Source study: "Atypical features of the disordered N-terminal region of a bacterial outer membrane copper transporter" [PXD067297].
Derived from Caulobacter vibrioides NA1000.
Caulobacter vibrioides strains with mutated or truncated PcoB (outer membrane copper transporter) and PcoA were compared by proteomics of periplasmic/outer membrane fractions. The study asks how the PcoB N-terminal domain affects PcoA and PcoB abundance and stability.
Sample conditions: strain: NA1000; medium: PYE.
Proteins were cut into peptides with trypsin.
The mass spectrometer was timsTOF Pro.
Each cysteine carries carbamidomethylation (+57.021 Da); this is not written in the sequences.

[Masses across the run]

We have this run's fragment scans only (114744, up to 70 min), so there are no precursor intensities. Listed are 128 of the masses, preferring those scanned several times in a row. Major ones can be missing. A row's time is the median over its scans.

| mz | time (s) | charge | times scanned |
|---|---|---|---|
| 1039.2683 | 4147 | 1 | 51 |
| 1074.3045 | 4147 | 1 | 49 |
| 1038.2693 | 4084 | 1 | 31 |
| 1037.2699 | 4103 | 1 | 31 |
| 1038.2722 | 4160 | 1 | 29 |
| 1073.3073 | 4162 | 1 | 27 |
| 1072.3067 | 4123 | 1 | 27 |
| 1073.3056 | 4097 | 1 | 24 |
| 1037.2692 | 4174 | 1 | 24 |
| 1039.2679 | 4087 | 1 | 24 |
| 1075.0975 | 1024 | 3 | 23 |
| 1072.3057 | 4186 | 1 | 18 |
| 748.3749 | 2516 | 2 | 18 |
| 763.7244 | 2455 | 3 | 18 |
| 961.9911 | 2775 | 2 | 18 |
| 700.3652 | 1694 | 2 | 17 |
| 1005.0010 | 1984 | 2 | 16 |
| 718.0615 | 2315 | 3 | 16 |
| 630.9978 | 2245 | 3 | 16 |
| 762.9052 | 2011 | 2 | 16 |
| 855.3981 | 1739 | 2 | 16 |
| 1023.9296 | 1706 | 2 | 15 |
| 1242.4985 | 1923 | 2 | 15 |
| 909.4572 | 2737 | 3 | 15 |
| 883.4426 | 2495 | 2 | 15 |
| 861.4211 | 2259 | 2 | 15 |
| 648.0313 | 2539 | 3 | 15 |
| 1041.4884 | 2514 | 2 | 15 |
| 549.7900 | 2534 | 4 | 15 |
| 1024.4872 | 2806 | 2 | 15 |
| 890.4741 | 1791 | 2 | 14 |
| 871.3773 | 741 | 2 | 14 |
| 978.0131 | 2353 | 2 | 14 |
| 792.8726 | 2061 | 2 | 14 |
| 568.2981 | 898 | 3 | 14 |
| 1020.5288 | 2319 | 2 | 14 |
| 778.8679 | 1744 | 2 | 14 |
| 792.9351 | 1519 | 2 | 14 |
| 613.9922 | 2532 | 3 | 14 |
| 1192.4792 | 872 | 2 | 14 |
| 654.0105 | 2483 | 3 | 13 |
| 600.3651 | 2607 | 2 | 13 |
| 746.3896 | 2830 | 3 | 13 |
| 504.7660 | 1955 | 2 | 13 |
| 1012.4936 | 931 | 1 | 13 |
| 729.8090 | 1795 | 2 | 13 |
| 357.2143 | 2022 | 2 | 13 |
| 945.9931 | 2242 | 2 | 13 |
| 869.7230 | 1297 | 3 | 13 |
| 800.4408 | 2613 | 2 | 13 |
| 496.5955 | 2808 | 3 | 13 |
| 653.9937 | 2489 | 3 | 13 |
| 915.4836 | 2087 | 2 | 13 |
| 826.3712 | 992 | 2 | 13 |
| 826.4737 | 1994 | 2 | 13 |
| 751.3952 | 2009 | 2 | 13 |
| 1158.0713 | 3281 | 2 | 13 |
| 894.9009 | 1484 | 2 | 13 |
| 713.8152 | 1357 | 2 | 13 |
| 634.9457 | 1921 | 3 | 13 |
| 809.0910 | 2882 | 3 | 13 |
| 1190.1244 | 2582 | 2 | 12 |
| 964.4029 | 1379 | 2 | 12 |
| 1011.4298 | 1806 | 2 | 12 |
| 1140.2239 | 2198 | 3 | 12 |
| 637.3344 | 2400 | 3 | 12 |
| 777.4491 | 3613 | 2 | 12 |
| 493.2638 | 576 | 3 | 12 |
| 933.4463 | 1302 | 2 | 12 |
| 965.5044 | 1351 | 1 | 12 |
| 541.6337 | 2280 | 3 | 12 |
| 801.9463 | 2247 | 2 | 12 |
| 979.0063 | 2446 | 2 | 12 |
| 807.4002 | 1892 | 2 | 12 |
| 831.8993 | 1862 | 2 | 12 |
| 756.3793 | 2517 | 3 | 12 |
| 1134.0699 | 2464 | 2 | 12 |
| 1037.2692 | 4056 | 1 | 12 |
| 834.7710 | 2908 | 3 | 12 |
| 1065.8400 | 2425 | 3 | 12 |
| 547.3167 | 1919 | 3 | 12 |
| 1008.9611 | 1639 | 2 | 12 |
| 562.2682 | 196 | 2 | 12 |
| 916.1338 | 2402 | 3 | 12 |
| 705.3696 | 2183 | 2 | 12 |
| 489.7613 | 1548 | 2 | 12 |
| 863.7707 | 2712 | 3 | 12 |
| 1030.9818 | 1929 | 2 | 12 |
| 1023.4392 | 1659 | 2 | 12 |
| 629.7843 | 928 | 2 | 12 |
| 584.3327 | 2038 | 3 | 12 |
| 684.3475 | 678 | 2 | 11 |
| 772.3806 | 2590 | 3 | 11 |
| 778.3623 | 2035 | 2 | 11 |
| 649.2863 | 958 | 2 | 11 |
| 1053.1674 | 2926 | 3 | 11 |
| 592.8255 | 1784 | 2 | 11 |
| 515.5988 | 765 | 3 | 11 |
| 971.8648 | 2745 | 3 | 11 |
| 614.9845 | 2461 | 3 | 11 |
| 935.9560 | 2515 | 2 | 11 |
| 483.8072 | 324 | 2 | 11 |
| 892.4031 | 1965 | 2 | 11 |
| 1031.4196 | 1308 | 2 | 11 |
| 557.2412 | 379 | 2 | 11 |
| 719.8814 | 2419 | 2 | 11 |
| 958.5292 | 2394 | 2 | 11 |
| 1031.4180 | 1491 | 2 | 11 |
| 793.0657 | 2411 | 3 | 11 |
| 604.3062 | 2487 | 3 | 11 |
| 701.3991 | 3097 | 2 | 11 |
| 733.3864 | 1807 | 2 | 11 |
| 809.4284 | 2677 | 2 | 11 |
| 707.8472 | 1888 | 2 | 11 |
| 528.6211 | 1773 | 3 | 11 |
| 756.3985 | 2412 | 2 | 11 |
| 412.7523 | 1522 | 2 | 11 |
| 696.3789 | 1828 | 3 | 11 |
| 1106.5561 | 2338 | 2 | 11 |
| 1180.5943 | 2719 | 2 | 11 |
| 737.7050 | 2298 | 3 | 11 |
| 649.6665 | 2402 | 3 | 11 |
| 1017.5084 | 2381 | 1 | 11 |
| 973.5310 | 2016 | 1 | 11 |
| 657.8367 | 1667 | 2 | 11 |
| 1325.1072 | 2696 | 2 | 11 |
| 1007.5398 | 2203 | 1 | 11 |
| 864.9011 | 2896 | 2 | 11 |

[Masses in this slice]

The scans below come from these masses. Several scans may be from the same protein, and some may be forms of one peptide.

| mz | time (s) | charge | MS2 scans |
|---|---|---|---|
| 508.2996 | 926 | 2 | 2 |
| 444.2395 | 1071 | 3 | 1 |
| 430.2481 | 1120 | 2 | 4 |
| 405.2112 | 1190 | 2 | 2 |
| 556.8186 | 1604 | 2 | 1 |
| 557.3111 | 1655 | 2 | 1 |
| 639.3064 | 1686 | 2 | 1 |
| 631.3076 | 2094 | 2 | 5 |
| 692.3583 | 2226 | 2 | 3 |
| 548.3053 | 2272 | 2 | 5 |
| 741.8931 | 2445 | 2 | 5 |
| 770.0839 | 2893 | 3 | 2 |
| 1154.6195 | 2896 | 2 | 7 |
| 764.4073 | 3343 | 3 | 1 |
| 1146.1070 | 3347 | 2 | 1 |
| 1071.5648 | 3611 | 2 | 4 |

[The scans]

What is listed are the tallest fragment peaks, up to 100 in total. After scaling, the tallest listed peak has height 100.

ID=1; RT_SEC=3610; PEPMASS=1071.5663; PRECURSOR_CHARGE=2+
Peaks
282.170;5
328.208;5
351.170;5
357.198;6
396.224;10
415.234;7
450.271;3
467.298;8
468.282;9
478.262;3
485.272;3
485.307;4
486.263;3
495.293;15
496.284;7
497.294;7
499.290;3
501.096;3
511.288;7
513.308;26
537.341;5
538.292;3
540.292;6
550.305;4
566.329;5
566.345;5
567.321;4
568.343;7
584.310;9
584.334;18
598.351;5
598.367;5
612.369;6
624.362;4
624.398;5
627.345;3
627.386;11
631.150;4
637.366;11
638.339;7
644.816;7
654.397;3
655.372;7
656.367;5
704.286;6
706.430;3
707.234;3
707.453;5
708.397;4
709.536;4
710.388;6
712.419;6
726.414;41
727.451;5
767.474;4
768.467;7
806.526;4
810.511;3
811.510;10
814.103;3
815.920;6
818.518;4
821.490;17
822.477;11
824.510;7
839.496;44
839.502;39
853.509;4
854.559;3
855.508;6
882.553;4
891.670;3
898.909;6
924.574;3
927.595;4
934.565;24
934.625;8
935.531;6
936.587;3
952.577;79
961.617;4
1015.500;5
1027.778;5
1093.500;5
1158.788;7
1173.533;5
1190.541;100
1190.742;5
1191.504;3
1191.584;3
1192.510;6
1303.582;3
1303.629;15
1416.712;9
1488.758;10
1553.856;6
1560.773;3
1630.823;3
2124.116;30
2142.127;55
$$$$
Match: QVVSVAAALIPFLENDDANR - 90%
Interpreted peaks: 396.224 (b_4-H2O); 485.307 (a_5); 495.293 (b_5-H2O); 496.284 (b_5-NH3); 513.308 (b_5); 566.329 (b_6-H2O); 567.321 (b_6-NH3); 584.334 (b_6); 627.386 (a_7); 637.366 (b_7-H2O); 638.339 (b_7-NH3); 655.372 (b_7); 704.286 (y_6); 708.397 (b_8-H2O); 726.414 (b_8); 821.490 (b_9-H2O); 822.477 (b_9-NH3); 839.496 (b_9); 934.565 (b_10-H2O); 952.577 (b_10); 1093.500 (y_9); 1173.533 (y_10-NH3); 1190.541 (y_10); 1303.629 (y_11); 1416.712 (y_12); 2142.127 (parent)

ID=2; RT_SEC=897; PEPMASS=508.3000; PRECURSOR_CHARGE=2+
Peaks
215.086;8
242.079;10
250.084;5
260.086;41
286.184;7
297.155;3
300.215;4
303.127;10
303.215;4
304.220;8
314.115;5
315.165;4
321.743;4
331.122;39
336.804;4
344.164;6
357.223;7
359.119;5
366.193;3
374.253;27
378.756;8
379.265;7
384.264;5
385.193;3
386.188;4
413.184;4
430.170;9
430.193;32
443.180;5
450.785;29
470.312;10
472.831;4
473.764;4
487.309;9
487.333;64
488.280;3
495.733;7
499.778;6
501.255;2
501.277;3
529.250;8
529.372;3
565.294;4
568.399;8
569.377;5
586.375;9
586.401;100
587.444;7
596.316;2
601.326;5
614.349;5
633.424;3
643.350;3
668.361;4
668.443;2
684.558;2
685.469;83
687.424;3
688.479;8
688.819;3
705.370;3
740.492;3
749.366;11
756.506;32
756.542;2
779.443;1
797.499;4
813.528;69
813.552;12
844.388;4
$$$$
Match: DSGAVVIAKR - 99%
Interpreted peaks: 242.079 (b_3-H2O); 260.086 (b_3); 286.184 (y_2-NH3); 303.127 (a_4); 303.215 (y_2); 315.165 (SGAV internal); 331.122 (b_4); 357.223 (y_3-NH3); 374.253 (y_3); 378.756 (y_7 2+); 430.193 (b_5); 450.785 (y_9 2+); 470.312 (y_4-NH3); 487.333 (y_4); 499.778 (parent-NH3 2+); 569.377 (y_5-NH3); 586.401 (y_5); 668.443 (y_6-NH3); 685.469 (y_6); 756.506 (y_7); 813.528 (y_8)

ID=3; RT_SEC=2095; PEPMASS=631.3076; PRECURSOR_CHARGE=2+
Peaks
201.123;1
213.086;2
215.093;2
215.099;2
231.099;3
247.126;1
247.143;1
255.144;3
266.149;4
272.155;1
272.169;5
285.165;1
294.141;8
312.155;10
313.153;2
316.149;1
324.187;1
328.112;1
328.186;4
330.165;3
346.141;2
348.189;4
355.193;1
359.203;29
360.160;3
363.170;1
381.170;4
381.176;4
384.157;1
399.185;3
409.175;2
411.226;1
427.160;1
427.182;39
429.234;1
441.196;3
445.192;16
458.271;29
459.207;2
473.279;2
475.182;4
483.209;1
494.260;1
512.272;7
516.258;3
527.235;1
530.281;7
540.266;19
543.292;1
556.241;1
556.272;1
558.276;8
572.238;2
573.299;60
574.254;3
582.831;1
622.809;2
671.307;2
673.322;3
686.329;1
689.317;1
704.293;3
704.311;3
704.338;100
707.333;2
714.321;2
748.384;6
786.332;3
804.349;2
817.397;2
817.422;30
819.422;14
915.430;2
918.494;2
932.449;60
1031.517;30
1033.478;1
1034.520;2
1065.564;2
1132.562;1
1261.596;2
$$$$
Match: ETVDLMDVSPR - 99%
Interpreted peaks: 201.123 (TV internal); 213.086 (b_2-H2O); 231.099 (b_2); 255.144 (y_2-NH3); 272.169 (y_2); 312.155 (b_3-H2O); 316.149 (TVD internal); 328.186 (VDL internal); 330.165 (b_3); 346.141 (MDV internal); 359.203 (y_3); 360.160 (DLM internal); 399.185 (DVSP internal); 427.182 (b_4-H2O); 429.234 (TVDL internal); 445.192 (b_4); 458.271 (y_4); 475.182 (DLMD internal); 516.258 (y_9 2+); 530.281 (a_5); 540.266 (b_5-H2O); 556.272 (y_5-NH3); 558.276 (b_5); 573.299 (y_5); 671.307 (b_6-H2O); 686.329 (y_6-H2O); 689.317 (b_6); 704.338 (y_6); 786.332 (b_7-H2O); 804.349 (b_7); 817.422 (y_7); 915.430 (y_8-NH3); 932.449 (y_8); 1031.517 (y_9); 1132.562 (y_10)

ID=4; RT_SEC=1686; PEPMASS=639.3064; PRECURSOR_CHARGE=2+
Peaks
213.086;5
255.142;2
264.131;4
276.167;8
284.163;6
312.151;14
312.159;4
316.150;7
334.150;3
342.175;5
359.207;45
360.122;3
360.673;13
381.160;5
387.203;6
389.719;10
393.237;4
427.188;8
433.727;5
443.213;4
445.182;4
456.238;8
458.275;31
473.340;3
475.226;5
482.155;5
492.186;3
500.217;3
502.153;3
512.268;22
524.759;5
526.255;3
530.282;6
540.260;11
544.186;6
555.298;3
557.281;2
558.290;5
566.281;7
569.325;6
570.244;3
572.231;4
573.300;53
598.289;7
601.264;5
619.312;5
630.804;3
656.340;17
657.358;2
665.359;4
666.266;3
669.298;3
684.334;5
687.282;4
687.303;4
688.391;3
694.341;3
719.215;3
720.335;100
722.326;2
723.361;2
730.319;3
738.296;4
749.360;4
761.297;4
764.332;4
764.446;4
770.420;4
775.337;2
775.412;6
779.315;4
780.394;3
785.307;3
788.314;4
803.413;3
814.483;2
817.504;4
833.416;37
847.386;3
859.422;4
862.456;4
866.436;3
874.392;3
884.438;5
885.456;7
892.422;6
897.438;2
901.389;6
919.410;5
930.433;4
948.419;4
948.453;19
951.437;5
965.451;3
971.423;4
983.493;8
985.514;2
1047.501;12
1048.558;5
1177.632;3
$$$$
Compared with scan 3, the neutral mass is about 16.00 Da heavier. Recurring here: that scan's y_3, y_4 and y_5. Shifted by that mass: scan 3's y_6 to 720.335, y_7 to 833.416, y_8 to 948.453, y_9 to 1047.501.
Match: ETVDLM[Oxidation]DVSPR - 99%
Interpreted peaks: 213.086 (b_2-H2O); 255.142 (y_2-NH3); 284.163 (VSP internal); 312.159 (b_3-H2O); 316.150 (TVD internal); 342.175 (y_3-NH3); 359.207 (y_3); 360.673 (y_6 2+); 427.188 (b_4-H2O); 458.275 (y_4); 475.226 (VDLM[Oxidation] internal); 540.260 (b_5-H2O); 555.298 (y_5-H2O); 566.281 (y_10-NH3 2+); 573.300 (y_5); 630.804 (parent-NH3 2+); 656.340 (y_6-CH4SO); 687.303 (b_6-H2O); 720.335 (y_6); 833.416 (y_7); 901.389 (b_8-H2O); 919.410 (b_8); 930.433 (y_8-H2O); 948.453 (y_8); 1047.501 (y_9)

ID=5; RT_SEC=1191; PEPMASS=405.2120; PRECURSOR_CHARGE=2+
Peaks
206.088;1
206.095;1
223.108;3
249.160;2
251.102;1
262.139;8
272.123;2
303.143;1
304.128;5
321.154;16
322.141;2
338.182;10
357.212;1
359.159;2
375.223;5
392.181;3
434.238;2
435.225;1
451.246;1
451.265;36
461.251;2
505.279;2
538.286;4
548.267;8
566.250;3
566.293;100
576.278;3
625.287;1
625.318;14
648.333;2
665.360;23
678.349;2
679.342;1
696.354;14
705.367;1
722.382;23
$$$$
Match: SGVDIYR - 99%
Interpreted peaks: 272.123 (GVD internal); 321.154 (y_2-NH3); 338.182 (y_2); 359.159 (b_4); 392.181 (DIY internal); 434.238 (y_3-NH3); 451.265 (y_3); 566.293 (y_4); 648.333 (y_5-NH3); 665.360 (y_5); 722.382 (y_6)

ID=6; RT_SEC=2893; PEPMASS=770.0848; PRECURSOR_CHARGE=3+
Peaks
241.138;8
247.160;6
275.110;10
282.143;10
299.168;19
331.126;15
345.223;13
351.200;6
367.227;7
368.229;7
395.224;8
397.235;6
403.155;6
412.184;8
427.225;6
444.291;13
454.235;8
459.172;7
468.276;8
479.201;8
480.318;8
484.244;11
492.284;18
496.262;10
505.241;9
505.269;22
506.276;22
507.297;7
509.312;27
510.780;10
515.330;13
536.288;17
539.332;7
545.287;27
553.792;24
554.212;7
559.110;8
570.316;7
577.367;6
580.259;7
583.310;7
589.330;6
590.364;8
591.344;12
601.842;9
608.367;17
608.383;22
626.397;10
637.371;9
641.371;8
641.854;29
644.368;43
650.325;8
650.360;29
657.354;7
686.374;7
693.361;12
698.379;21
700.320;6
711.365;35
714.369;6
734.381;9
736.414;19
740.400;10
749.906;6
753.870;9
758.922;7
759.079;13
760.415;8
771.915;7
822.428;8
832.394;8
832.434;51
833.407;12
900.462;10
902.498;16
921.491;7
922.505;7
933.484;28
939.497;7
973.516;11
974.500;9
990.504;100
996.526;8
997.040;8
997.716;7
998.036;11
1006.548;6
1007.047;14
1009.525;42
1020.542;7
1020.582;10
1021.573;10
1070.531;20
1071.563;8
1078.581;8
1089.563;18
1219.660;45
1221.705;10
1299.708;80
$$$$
Match: QAVPLVQSDAPLVGTGMEAVVAR - 99%
Interpreted peaks: 282.143 (b_3-NH3); 299.168 (b_3); 331.126 (QSD internal); 345.223 (y_3); 444.291 (y_4); 492.284 (b_5-NH3); 509.312 (b_5); 515.330 (y_5); 536.288 (y_11-H2O 2+); 545.287 (y_11 2+); 590.364 (b_6-H2O); 591.344 (b_6-NH3); 601.842 (y_12 2+); 608.383 (b_6); 641.854 (y_13-NH3 2+); 644.368 (y_6); 650.360 (y_13 2+); 734.381 (y_15-H2O 2+); 832.434 (y_8); 900.462 (y_18 2+); 933.484 (y_9); 990.504 (y_10); 996.526 (y_20-H2O 2+); 997.040 (y_20-NH3 2+); 1009.525 (b_10); 1071.563 (y_11-H2O); 1089.563 (y_11); 1219.660 (b_12); 1299.708 (y_13)

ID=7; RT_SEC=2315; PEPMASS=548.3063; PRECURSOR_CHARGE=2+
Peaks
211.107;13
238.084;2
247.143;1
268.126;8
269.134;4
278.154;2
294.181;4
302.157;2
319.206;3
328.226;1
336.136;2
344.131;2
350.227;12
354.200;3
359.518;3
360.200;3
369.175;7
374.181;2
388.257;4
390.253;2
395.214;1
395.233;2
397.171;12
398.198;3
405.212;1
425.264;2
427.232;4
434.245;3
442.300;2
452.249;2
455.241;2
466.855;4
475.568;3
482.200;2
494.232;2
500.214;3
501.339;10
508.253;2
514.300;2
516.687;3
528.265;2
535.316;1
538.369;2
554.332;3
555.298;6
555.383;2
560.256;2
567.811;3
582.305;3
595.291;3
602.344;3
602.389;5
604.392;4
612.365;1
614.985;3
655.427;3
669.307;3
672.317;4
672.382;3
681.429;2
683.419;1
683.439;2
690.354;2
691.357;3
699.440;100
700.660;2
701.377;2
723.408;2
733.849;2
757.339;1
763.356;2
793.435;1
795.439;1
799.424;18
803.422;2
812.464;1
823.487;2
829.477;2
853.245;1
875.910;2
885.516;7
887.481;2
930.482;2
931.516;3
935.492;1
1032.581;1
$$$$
Match: IN[Ammonia-loss]GEPTLLQK - 75%; something else - 25%
Interpreted peaks: 211.107 (b_2); 268.126 (b_3); 328.226 (TLL internal); 350.227 (y_6 2+); 369.175 (a_4); 388.257 (y_3); 397.171 (b_4); 434.245 (y_8-H2O 2+); 494.232 (b_5); 501.339 (y_4); 602.389 (y_5); 681.429 (y_6-H2O); 690.354 (b_7-H2O); 699.440 (y_6); 803.422 (b_8-H2O); 885.516 (y_8)

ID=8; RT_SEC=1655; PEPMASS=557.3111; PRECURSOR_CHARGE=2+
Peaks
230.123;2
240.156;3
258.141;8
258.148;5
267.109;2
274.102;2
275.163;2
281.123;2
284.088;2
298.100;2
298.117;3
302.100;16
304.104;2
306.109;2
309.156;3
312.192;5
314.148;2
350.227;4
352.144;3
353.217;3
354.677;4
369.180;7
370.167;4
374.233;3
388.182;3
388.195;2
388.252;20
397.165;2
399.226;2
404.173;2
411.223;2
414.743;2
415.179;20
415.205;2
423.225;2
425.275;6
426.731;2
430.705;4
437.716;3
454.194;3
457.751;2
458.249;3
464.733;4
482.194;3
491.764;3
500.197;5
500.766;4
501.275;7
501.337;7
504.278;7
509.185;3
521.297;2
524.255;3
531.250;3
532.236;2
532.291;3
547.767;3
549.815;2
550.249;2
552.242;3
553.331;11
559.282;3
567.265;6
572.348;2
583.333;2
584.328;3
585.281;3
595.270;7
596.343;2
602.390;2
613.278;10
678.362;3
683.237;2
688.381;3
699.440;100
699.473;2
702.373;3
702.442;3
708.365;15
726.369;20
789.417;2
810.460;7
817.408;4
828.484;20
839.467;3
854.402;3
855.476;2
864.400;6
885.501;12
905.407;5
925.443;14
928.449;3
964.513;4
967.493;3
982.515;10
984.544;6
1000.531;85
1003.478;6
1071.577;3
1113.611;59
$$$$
Match: IN[Deamidated]GEPTLLQK - 99%
Interpreted peaks: 258.148 (a_3); 284.088 (N[Deamidated]GE-H2O internal); 302.100 (N[Deamidated]GE internal); 312.192 (PTL internal); 350.227 (y_6 2+); 388.252 (y_3); 397.165 (b_4-H2O); 414.743 (y_7 2+); 415.179 (b_4); 425.275 (PTLL internal); 491.764 (y_9-H2O 2+); 500.766 (y_9 2+); 501.337 (y_4); 553.331 (PTLLQ internal); 595.270 (b_6-H2O); 602.390 (y_5); 613.278 (b_6); 699.440 (y_6); 708.365 (b_7-H2O); 726.369 (b_7); 810.460 (y_7-H2O); 828.484 (y_7); 839.467 (b_8); 885.501 (y_8); 967.493 (b_9); 982.515 (y_9-H2O); 1000.531 (y_9); 1113.611 (parent)

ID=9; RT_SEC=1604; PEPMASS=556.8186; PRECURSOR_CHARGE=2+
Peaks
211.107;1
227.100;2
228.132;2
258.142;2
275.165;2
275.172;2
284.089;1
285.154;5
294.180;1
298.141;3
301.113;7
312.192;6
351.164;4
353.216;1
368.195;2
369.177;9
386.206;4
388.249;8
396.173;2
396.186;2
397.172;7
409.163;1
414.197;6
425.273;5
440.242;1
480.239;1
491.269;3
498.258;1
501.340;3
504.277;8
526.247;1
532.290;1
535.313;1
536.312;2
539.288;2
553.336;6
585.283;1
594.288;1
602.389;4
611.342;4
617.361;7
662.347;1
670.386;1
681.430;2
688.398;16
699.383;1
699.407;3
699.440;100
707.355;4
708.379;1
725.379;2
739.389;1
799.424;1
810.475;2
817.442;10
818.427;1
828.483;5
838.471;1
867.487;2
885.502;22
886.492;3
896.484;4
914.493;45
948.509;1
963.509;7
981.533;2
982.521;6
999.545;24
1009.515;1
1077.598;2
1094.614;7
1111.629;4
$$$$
Relative to scan 8, the neutral mass is about 0.99 Da lighter. Recurring here: that scan's y_3, y_4, y_5, y_6, y_7 and y_8. Moved by the same mass: that scan's b_4 to 414.197, b_7 to 725.379, b_8 to 838.471, y_9 to 999.545.
Match: INGEPTLLQK - 99%
Interpreted peaks: 211.107 (b_2-NH3); 228.132 (b_2); 258.142 (y_2-NH3); 275.172 (y_2); 285.154 (b_3); 294.180 (PTL-H2O internal); 301.113 (NGE internal); 312.192 (PTL internal); 386.206 (a_4); 388.249 (y_3); 396.186 (b_4-H2O); 397.172 (b_4-NH3); 414.197 (b_4); 425.273 (PTLL internal); 491.269 (y_9-H2O 2+); 501.340 (y_4); 553.336 (PTLLQ internal); 594.288 (b_6-H2O); 602.389 (y_5); 681.430 (y_6-H2O); 699.440 (y_6); 725.379 (b_7); 810.475 (y_7-H2O); 828.483 (y_7); 838.471 (b_8); 867.487 (y_8-H2O); 885.502 (y_8); 948.509 (b_9-H2O); 981.533 (y_9-H2O); 982.521 (y_9-NH3); 999.545 (y_9)
Further peaks fit a co-eluting peptide: EAPEALDTIR [z=2] - 298.141 (b_3); 504.277 (y_4); 617.361 (y_5); 688.398 (y_6); 817.442 (y_7); 914.493 (y_8)

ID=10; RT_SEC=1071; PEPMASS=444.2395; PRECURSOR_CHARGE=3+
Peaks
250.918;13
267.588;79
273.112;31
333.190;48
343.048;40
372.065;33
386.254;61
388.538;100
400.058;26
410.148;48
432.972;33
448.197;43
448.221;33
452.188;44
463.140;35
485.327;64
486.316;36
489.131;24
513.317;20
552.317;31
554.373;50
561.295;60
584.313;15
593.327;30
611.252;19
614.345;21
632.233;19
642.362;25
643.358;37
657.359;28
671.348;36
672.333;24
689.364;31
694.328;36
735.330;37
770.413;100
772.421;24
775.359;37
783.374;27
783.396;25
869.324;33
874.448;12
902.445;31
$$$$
Match: RTGVVEQIDGTR - 90%
Interpreted peaks: 333.190 (y_3); 448.221 (y_4); 513.317 (b_5); 561.295 (y_5); 642.362 (b_6); 671.348 (y_6-H2O); 672.333 (y_6-NH3); 689.364 (y_6); 770.413 (b_7)

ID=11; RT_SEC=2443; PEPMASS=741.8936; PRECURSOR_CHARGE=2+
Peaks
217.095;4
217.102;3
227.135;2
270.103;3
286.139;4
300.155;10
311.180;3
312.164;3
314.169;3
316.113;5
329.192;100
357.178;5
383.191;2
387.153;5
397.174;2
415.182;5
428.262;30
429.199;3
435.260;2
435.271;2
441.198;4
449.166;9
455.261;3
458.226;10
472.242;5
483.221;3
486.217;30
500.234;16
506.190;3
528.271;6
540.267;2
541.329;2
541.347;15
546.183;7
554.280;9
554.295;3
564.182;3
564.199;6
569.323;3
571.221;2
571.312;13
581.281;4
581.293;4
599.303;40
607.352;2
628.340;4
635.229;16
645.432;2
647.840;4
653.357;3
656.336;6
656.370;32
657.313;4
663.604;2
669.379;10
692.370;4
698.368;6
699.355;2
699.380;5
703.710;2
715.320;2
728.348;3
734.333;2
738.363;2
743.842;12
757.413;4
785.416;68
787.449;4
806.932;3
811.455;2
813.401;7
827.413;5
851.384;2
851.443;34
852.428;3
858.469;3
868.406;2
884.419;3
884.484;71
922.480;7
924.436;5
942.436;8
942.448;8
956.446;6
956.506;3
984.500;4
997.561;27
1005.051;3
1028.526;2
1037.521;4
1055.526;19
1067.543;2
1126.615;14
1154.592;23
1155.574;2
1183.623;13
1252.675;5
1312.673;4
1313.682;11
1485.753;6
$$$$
Match: VAEGEIVEDLVPGR - 99%
Interpreted peaks: 300.155 (b_3); 311.180 (y_3-H2O); 312.164 (y_3-NH3); 316.113 (EGE internal); 329.192 (y_3); 357.178 (b_4); 387.153 (AEGE internal); 428.262 (y_4); 429.199 (EGEI internal); 458.226 (a_5); 486.217 (b_5); 541.347 (y_5); 571.312 (a_6); 581.293 (b_6-H2O); 599.303 (b_6); 647.840 (y_12-H2O 2+); 656.370 (y_6); 692.370 (y_13 2+); 698.368 (b_7); 785.416 (y_7); 827.413 (b_8); 884.484 (y_8); 924.436 (b_9-H2O); 942.436 (b_9); 997.561 (y_9); 1037.521 (b_10-H2O); 1055.526 (b_10); 1126.615 (y_10); 1154.592 (b_11); 1183.623 (y_11); 1312.673 (y_12)

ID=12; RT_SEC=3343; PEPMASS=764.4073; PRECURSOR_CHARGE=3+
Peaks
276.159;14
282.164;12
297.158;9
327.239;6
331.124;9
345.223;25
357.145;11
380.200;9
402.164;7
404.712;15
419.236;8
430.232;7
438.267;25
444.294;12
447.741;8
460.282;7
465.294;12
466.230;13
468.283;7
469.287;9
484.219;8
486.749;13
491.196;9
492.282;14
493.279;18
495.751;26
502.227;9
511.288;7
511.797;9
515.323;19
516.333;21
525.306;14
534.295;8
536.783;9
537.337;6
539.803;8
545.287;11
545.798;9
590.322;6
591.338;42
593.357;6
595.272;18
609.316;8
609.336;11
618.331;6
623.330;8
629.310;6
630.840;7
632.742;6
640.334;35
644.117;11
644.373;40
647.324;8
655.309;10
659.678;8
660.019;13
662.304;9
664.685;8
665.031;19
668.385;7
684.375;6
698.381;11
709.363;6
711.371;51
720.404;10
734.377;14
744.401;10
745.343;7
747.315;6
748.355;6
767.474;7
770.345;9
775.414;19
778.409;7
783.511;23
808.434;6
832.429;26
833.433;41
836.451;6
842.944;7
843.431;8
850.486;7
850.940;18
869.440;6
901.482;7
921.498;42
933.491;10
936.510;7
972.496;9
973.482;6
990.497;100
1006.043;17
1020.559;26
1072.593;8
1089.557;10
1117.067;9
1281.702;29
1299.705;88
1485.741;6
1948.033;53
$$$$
Relative to scan 6, the neutral mass is about 17.03 Da lighter. The peaks in common include scan 6's y_4, y_5, y_6, y_8, y_9, y_10, y_11 2+ and y_13. Shifted by that mass: that scan's b_5 to 492.282.
Match: [Gln->pyro-Glu]-QAVPLVQSDAPLVGTGMEAVVAR - 99%
Interpreted peaks: 331.124 (QSD internal); 345.223 (y_3); 402.164 (QSDA internal); 438.267 (PLVQ internal); 444.294 (y_4); 468.283 (PLVGT internal); 486.749 (y_10-H2O 2+); 492.282 (b_5); 495.751 (y_10 2+); 515.323 (y_5); 525.306 (PLVQS internal); 536.783 (y_11-NH3 2+); 545.287 (y_11 2+); 644.373 (y_6); 734.377 (y_15-H2O 2+); 775.414 (y_7); 832.429 (y_8); 850.940 (y_17 2+); 933.491 (y_9); 972.496 (y_10-H2O); 973.482 (y_10-NH3); 990.497 (y_10); 1089.557 (b_11); 1281.702 (y_13-H2O); 1299.705 (y_13)

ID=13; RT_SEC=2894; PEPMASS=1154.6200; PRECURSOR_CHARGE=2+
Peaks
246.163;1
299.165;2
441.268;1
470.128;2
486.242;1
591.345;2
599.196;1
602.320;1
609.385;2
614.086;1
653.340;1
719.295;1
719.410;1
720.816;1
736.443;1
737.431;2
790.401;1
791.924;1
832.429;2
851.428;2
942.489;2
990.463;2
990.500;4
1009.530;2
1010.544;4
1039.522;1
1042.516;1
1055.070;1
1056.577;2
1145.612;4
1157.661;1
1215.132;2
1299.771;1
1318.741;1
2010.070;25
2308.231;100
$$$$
The same neutral mass as scan 6, in a different charge state and at about the same time. Shared peaks include that scan's b_10, y_8 and y_10.
Match: QAVPLVQSDAPLVGTGMEAVVAR - 90%
Interpreted peaks: 591.345 (b_6-NH3); 719.410 (b_7-NH3); 736.443 (b_7); 832.429 (y_8); 990.500 (y_10); 1009.530 (b_10); 1055.070 (y_21 2+); 1145.612 (parent-H2O 2+); 1318.741 (b_13); 2010.070 (y_20); 2308.231 (parent)

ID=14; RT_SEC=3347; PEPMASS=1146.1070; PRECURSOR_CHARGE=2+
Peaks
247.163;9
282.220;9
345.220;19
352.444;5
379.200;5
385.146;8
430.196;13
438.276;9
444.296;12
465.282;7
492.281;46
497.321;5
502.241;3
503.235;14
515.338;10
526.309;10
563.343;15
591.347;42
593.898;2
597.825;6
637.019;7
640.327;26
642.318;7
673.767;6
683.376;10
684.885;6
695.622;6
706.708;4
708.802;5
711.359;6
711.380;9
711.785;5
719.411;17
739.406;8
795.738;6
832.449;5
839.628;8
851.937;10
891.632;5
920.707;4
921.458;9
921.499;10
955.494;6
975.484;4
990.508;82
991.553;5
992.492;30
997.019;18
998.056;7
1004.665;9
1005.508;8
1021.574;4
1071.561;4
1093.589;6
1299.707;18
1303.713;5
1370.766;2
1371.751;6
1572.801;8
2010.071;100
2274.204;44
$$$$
The same neutral mass as scan 12, in a different charge state and at about the same time. Shared peaks include that scan's b_5, y_3, y_4, y_8, y_10 and y_13.
Match: [Gln->pyro-Glu]-QAVPLVQSDAPLVGTGMEAVVAR - 99%
Interpreted peaks: 345.220 (y_3); 379.200 (b_4); 430.196 (VQSD internal); 444.296 (y_4); 492.281 (b_5); 515.338 (y_5); 591.347 (b_6); 640.327 (PLVQSD internal); 719.411 (b_7); 832.449 (y_8); 921.458 (b_9); 975.484 (b_10-NH3); 990.508 (y_10); 992.492 (b_10); 997.019 (y_20-NH3 2+); 1071.561 (b_11-H2O); 1299.707 (y_13); 1370.766 (y_14); 1572.801 (y_16); 2010.071 (y_20)

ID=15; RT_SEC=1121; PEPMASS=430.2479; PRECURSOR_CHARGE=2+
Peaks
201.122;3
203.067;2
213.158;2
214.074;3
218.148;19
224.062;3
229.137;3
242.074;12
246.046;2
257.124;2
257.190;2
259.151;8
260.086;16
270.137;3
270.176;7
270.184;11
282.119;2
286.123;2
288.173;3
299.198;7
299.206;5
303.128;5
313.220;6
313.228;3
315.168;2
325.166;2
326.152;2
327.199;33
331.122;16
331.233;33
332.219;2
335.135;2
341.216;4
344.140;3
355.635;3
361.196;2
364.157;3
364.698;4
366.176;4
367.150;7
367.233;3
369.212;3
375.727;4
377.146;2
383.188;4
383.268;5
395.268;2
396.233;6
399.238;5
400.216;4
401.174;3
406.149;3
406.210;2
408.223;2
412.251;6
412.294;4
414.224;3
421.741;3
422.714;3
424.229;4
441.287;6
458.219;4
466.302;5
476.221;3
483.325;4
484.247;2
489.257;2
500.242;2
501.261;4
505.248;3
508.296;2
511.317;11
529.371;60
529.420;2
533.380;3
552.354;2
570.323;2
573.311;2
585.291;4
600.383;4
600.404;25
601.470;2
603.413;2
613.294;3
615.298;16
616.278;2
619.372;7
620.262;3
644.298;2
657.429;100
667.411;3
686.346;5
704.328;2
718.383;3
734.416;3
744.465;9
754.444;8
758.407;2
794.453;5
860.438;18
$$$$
Relative to scan 2, the neutral mass is about 156.10 Da lighter. The peaks in common include scan 2's b_3 and b_4. Shifted by that mass: that scan's y_3 to 218.148 (y_2 here), y_4 to 331.233 (y_3 here), y_6 to 529.371 (y_5 here), y_7 to 600.404 (y_6 here), y_8 to 657.429 (y_7 here).
Match: DSGAVVIAK - 99%
Interpreted peaks: 201.122 (y_2-NH3); 203.067 (b_2); 213.158 (VI internal); 218.148 (y_2); 242.074 (b_3-H2O); 260.086 (b_3); 303.128 (a_4); 313.220 (y_3-H2O); 315.168 (SGAV internal); 327.199 (GAVV internal); 331.122 (b_4); 331.233 (y_3); 421.741 (parent-NH3 2+); 529.371 (y_5); 600.404 (y_6); 657.429 (y_7); 744.465 (y_8)

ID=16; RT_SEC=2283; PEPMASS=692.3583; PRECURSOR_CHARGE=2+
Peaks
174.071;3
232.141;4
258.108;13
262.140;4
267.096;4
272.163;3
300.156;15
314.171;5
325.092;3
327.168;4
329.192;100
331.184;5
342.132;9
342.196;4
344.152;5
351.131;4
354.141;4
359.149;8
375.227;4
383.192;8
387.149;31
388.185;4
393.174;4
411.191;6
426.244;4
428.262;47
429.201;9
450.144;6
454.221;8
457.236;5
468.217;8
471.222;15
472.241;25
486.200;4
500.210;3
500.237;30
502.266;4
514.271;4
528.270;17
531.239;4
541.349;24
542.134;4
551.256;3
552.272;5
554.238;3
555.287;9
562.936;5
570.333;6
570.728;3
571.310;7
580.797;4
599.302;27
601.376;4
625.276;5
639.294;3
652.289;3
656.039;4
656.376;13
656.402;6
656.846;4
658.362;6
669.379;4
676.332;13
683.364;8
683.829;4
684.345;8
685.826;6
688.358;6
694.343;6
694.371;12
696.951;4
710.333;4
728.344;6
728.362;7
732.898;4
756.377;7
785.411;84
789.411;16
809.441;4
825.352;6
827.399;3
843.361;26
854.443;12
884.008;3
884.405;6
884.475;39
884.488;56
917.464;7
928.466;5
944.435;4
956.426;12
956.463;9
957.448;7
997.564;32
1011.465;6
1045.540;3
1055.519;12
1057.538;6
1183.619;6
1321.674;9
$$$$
Against scan 11, this peptide measures about 99.07 Da lighter. Recurring here: that scan's y_3, y_4, y_5, y_6, y_7, y_8, y_9 and y_11. Moved by the same mass: that scan's b_4 to 258.108 (b_3 here), b_5 to 387.149 (b_4 here), b_6 to 500.237 (b_5 here), b_7 to 599.302 (b_6 here), b_8 to 728.344 (b_7 here).
Match: AEGEIVEDLVPGR - 99%
Interpreted peaks: 232.141 (y_2); 258.108 (b_3); 300.156 (GEI internal); 329.192 (y_3); 387.149 (b_4); 428.262 (y_4); 472.241 (a_5); 500.237 (b_5); 541.349 (y_5); 555.287 (y_10-NH3 2+); 571.310 (a_6); 599.302 (b_6); 656.376 (y_6); 656.846 (y_12 2+); 683.364 (parent-H2O 2+); 710.333 (b_7-H2O); 728.344 (b_7); 785.411 (y_7); 825.352 (b_8-H2O); 843.361 (b_8); 884.488 (y_8); 928.466 (a_9); 956.463 (b_9); 997.564 (y_9); 1055.519 (b_10); 1183.619 (y_11)

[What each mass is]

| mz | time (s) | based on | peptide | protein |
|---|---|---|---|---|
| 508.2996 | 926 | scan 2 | DSGAVVIAKR | rpoB |
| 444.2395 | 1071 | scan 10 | RTGVVEQIDGTR | rpoB |
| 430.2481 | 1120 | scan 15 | DSGAVVIAK | rpoB |
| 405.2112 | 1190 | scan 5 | SGVDIYR | rpoB |
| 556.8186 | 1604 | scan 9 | INGEPTLLQK | rpoB |
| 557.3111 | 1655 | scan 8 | IN[Deamidated]GEPTLLQK | rpoB |
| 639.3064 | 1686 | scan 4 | ETVDLM[Oxidation]DVSPR | rpoB |
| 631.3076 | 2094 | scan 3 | ETVDLMDVSPR | rpoB |
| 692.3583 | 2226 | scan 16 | AEGEIVEDLVPGR | rpoB |
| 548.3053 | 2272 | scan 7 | IN[Ammonia-loss]GEPTLLQK (uncertain) | rpoB, if the peptide is right |
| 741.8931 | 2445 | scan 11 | VAEGEIVEDLVPGR | rpoB |
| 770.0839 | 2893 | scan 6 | QAVPLVQSDAPLVGTGMEAVVAR | rpoB |
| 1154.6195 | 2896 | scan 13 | QAVPLVQSDAPLVGTGMEAVVAR | rpoB |
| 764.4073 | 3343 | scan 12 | [Gln->pyro-Glu]-QAVPLVQSDAPLVGTGMEAVVAR | rpoB |
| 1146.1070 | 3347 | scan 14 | [Gln->pyro-Glu]-QAVPLVQSDAPLVGTGMEAVVAR | rpoB |
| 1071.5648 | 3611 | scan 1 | QVVSVAAALIPFLENDDANR | rpoB |

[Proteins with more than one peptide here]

- Scans 1, 2, 3, 4, 5, 6, 8, 9, 10, 11, 12, 13, 14, 15 and 16: 10 peptides of DNA-directed RNA polymerase subunit beta (rpoB, B8GZW7). These scans cover residues 631-685, 695-738 and 752-758 of its 1356 residues. Scan 7 may belong here too.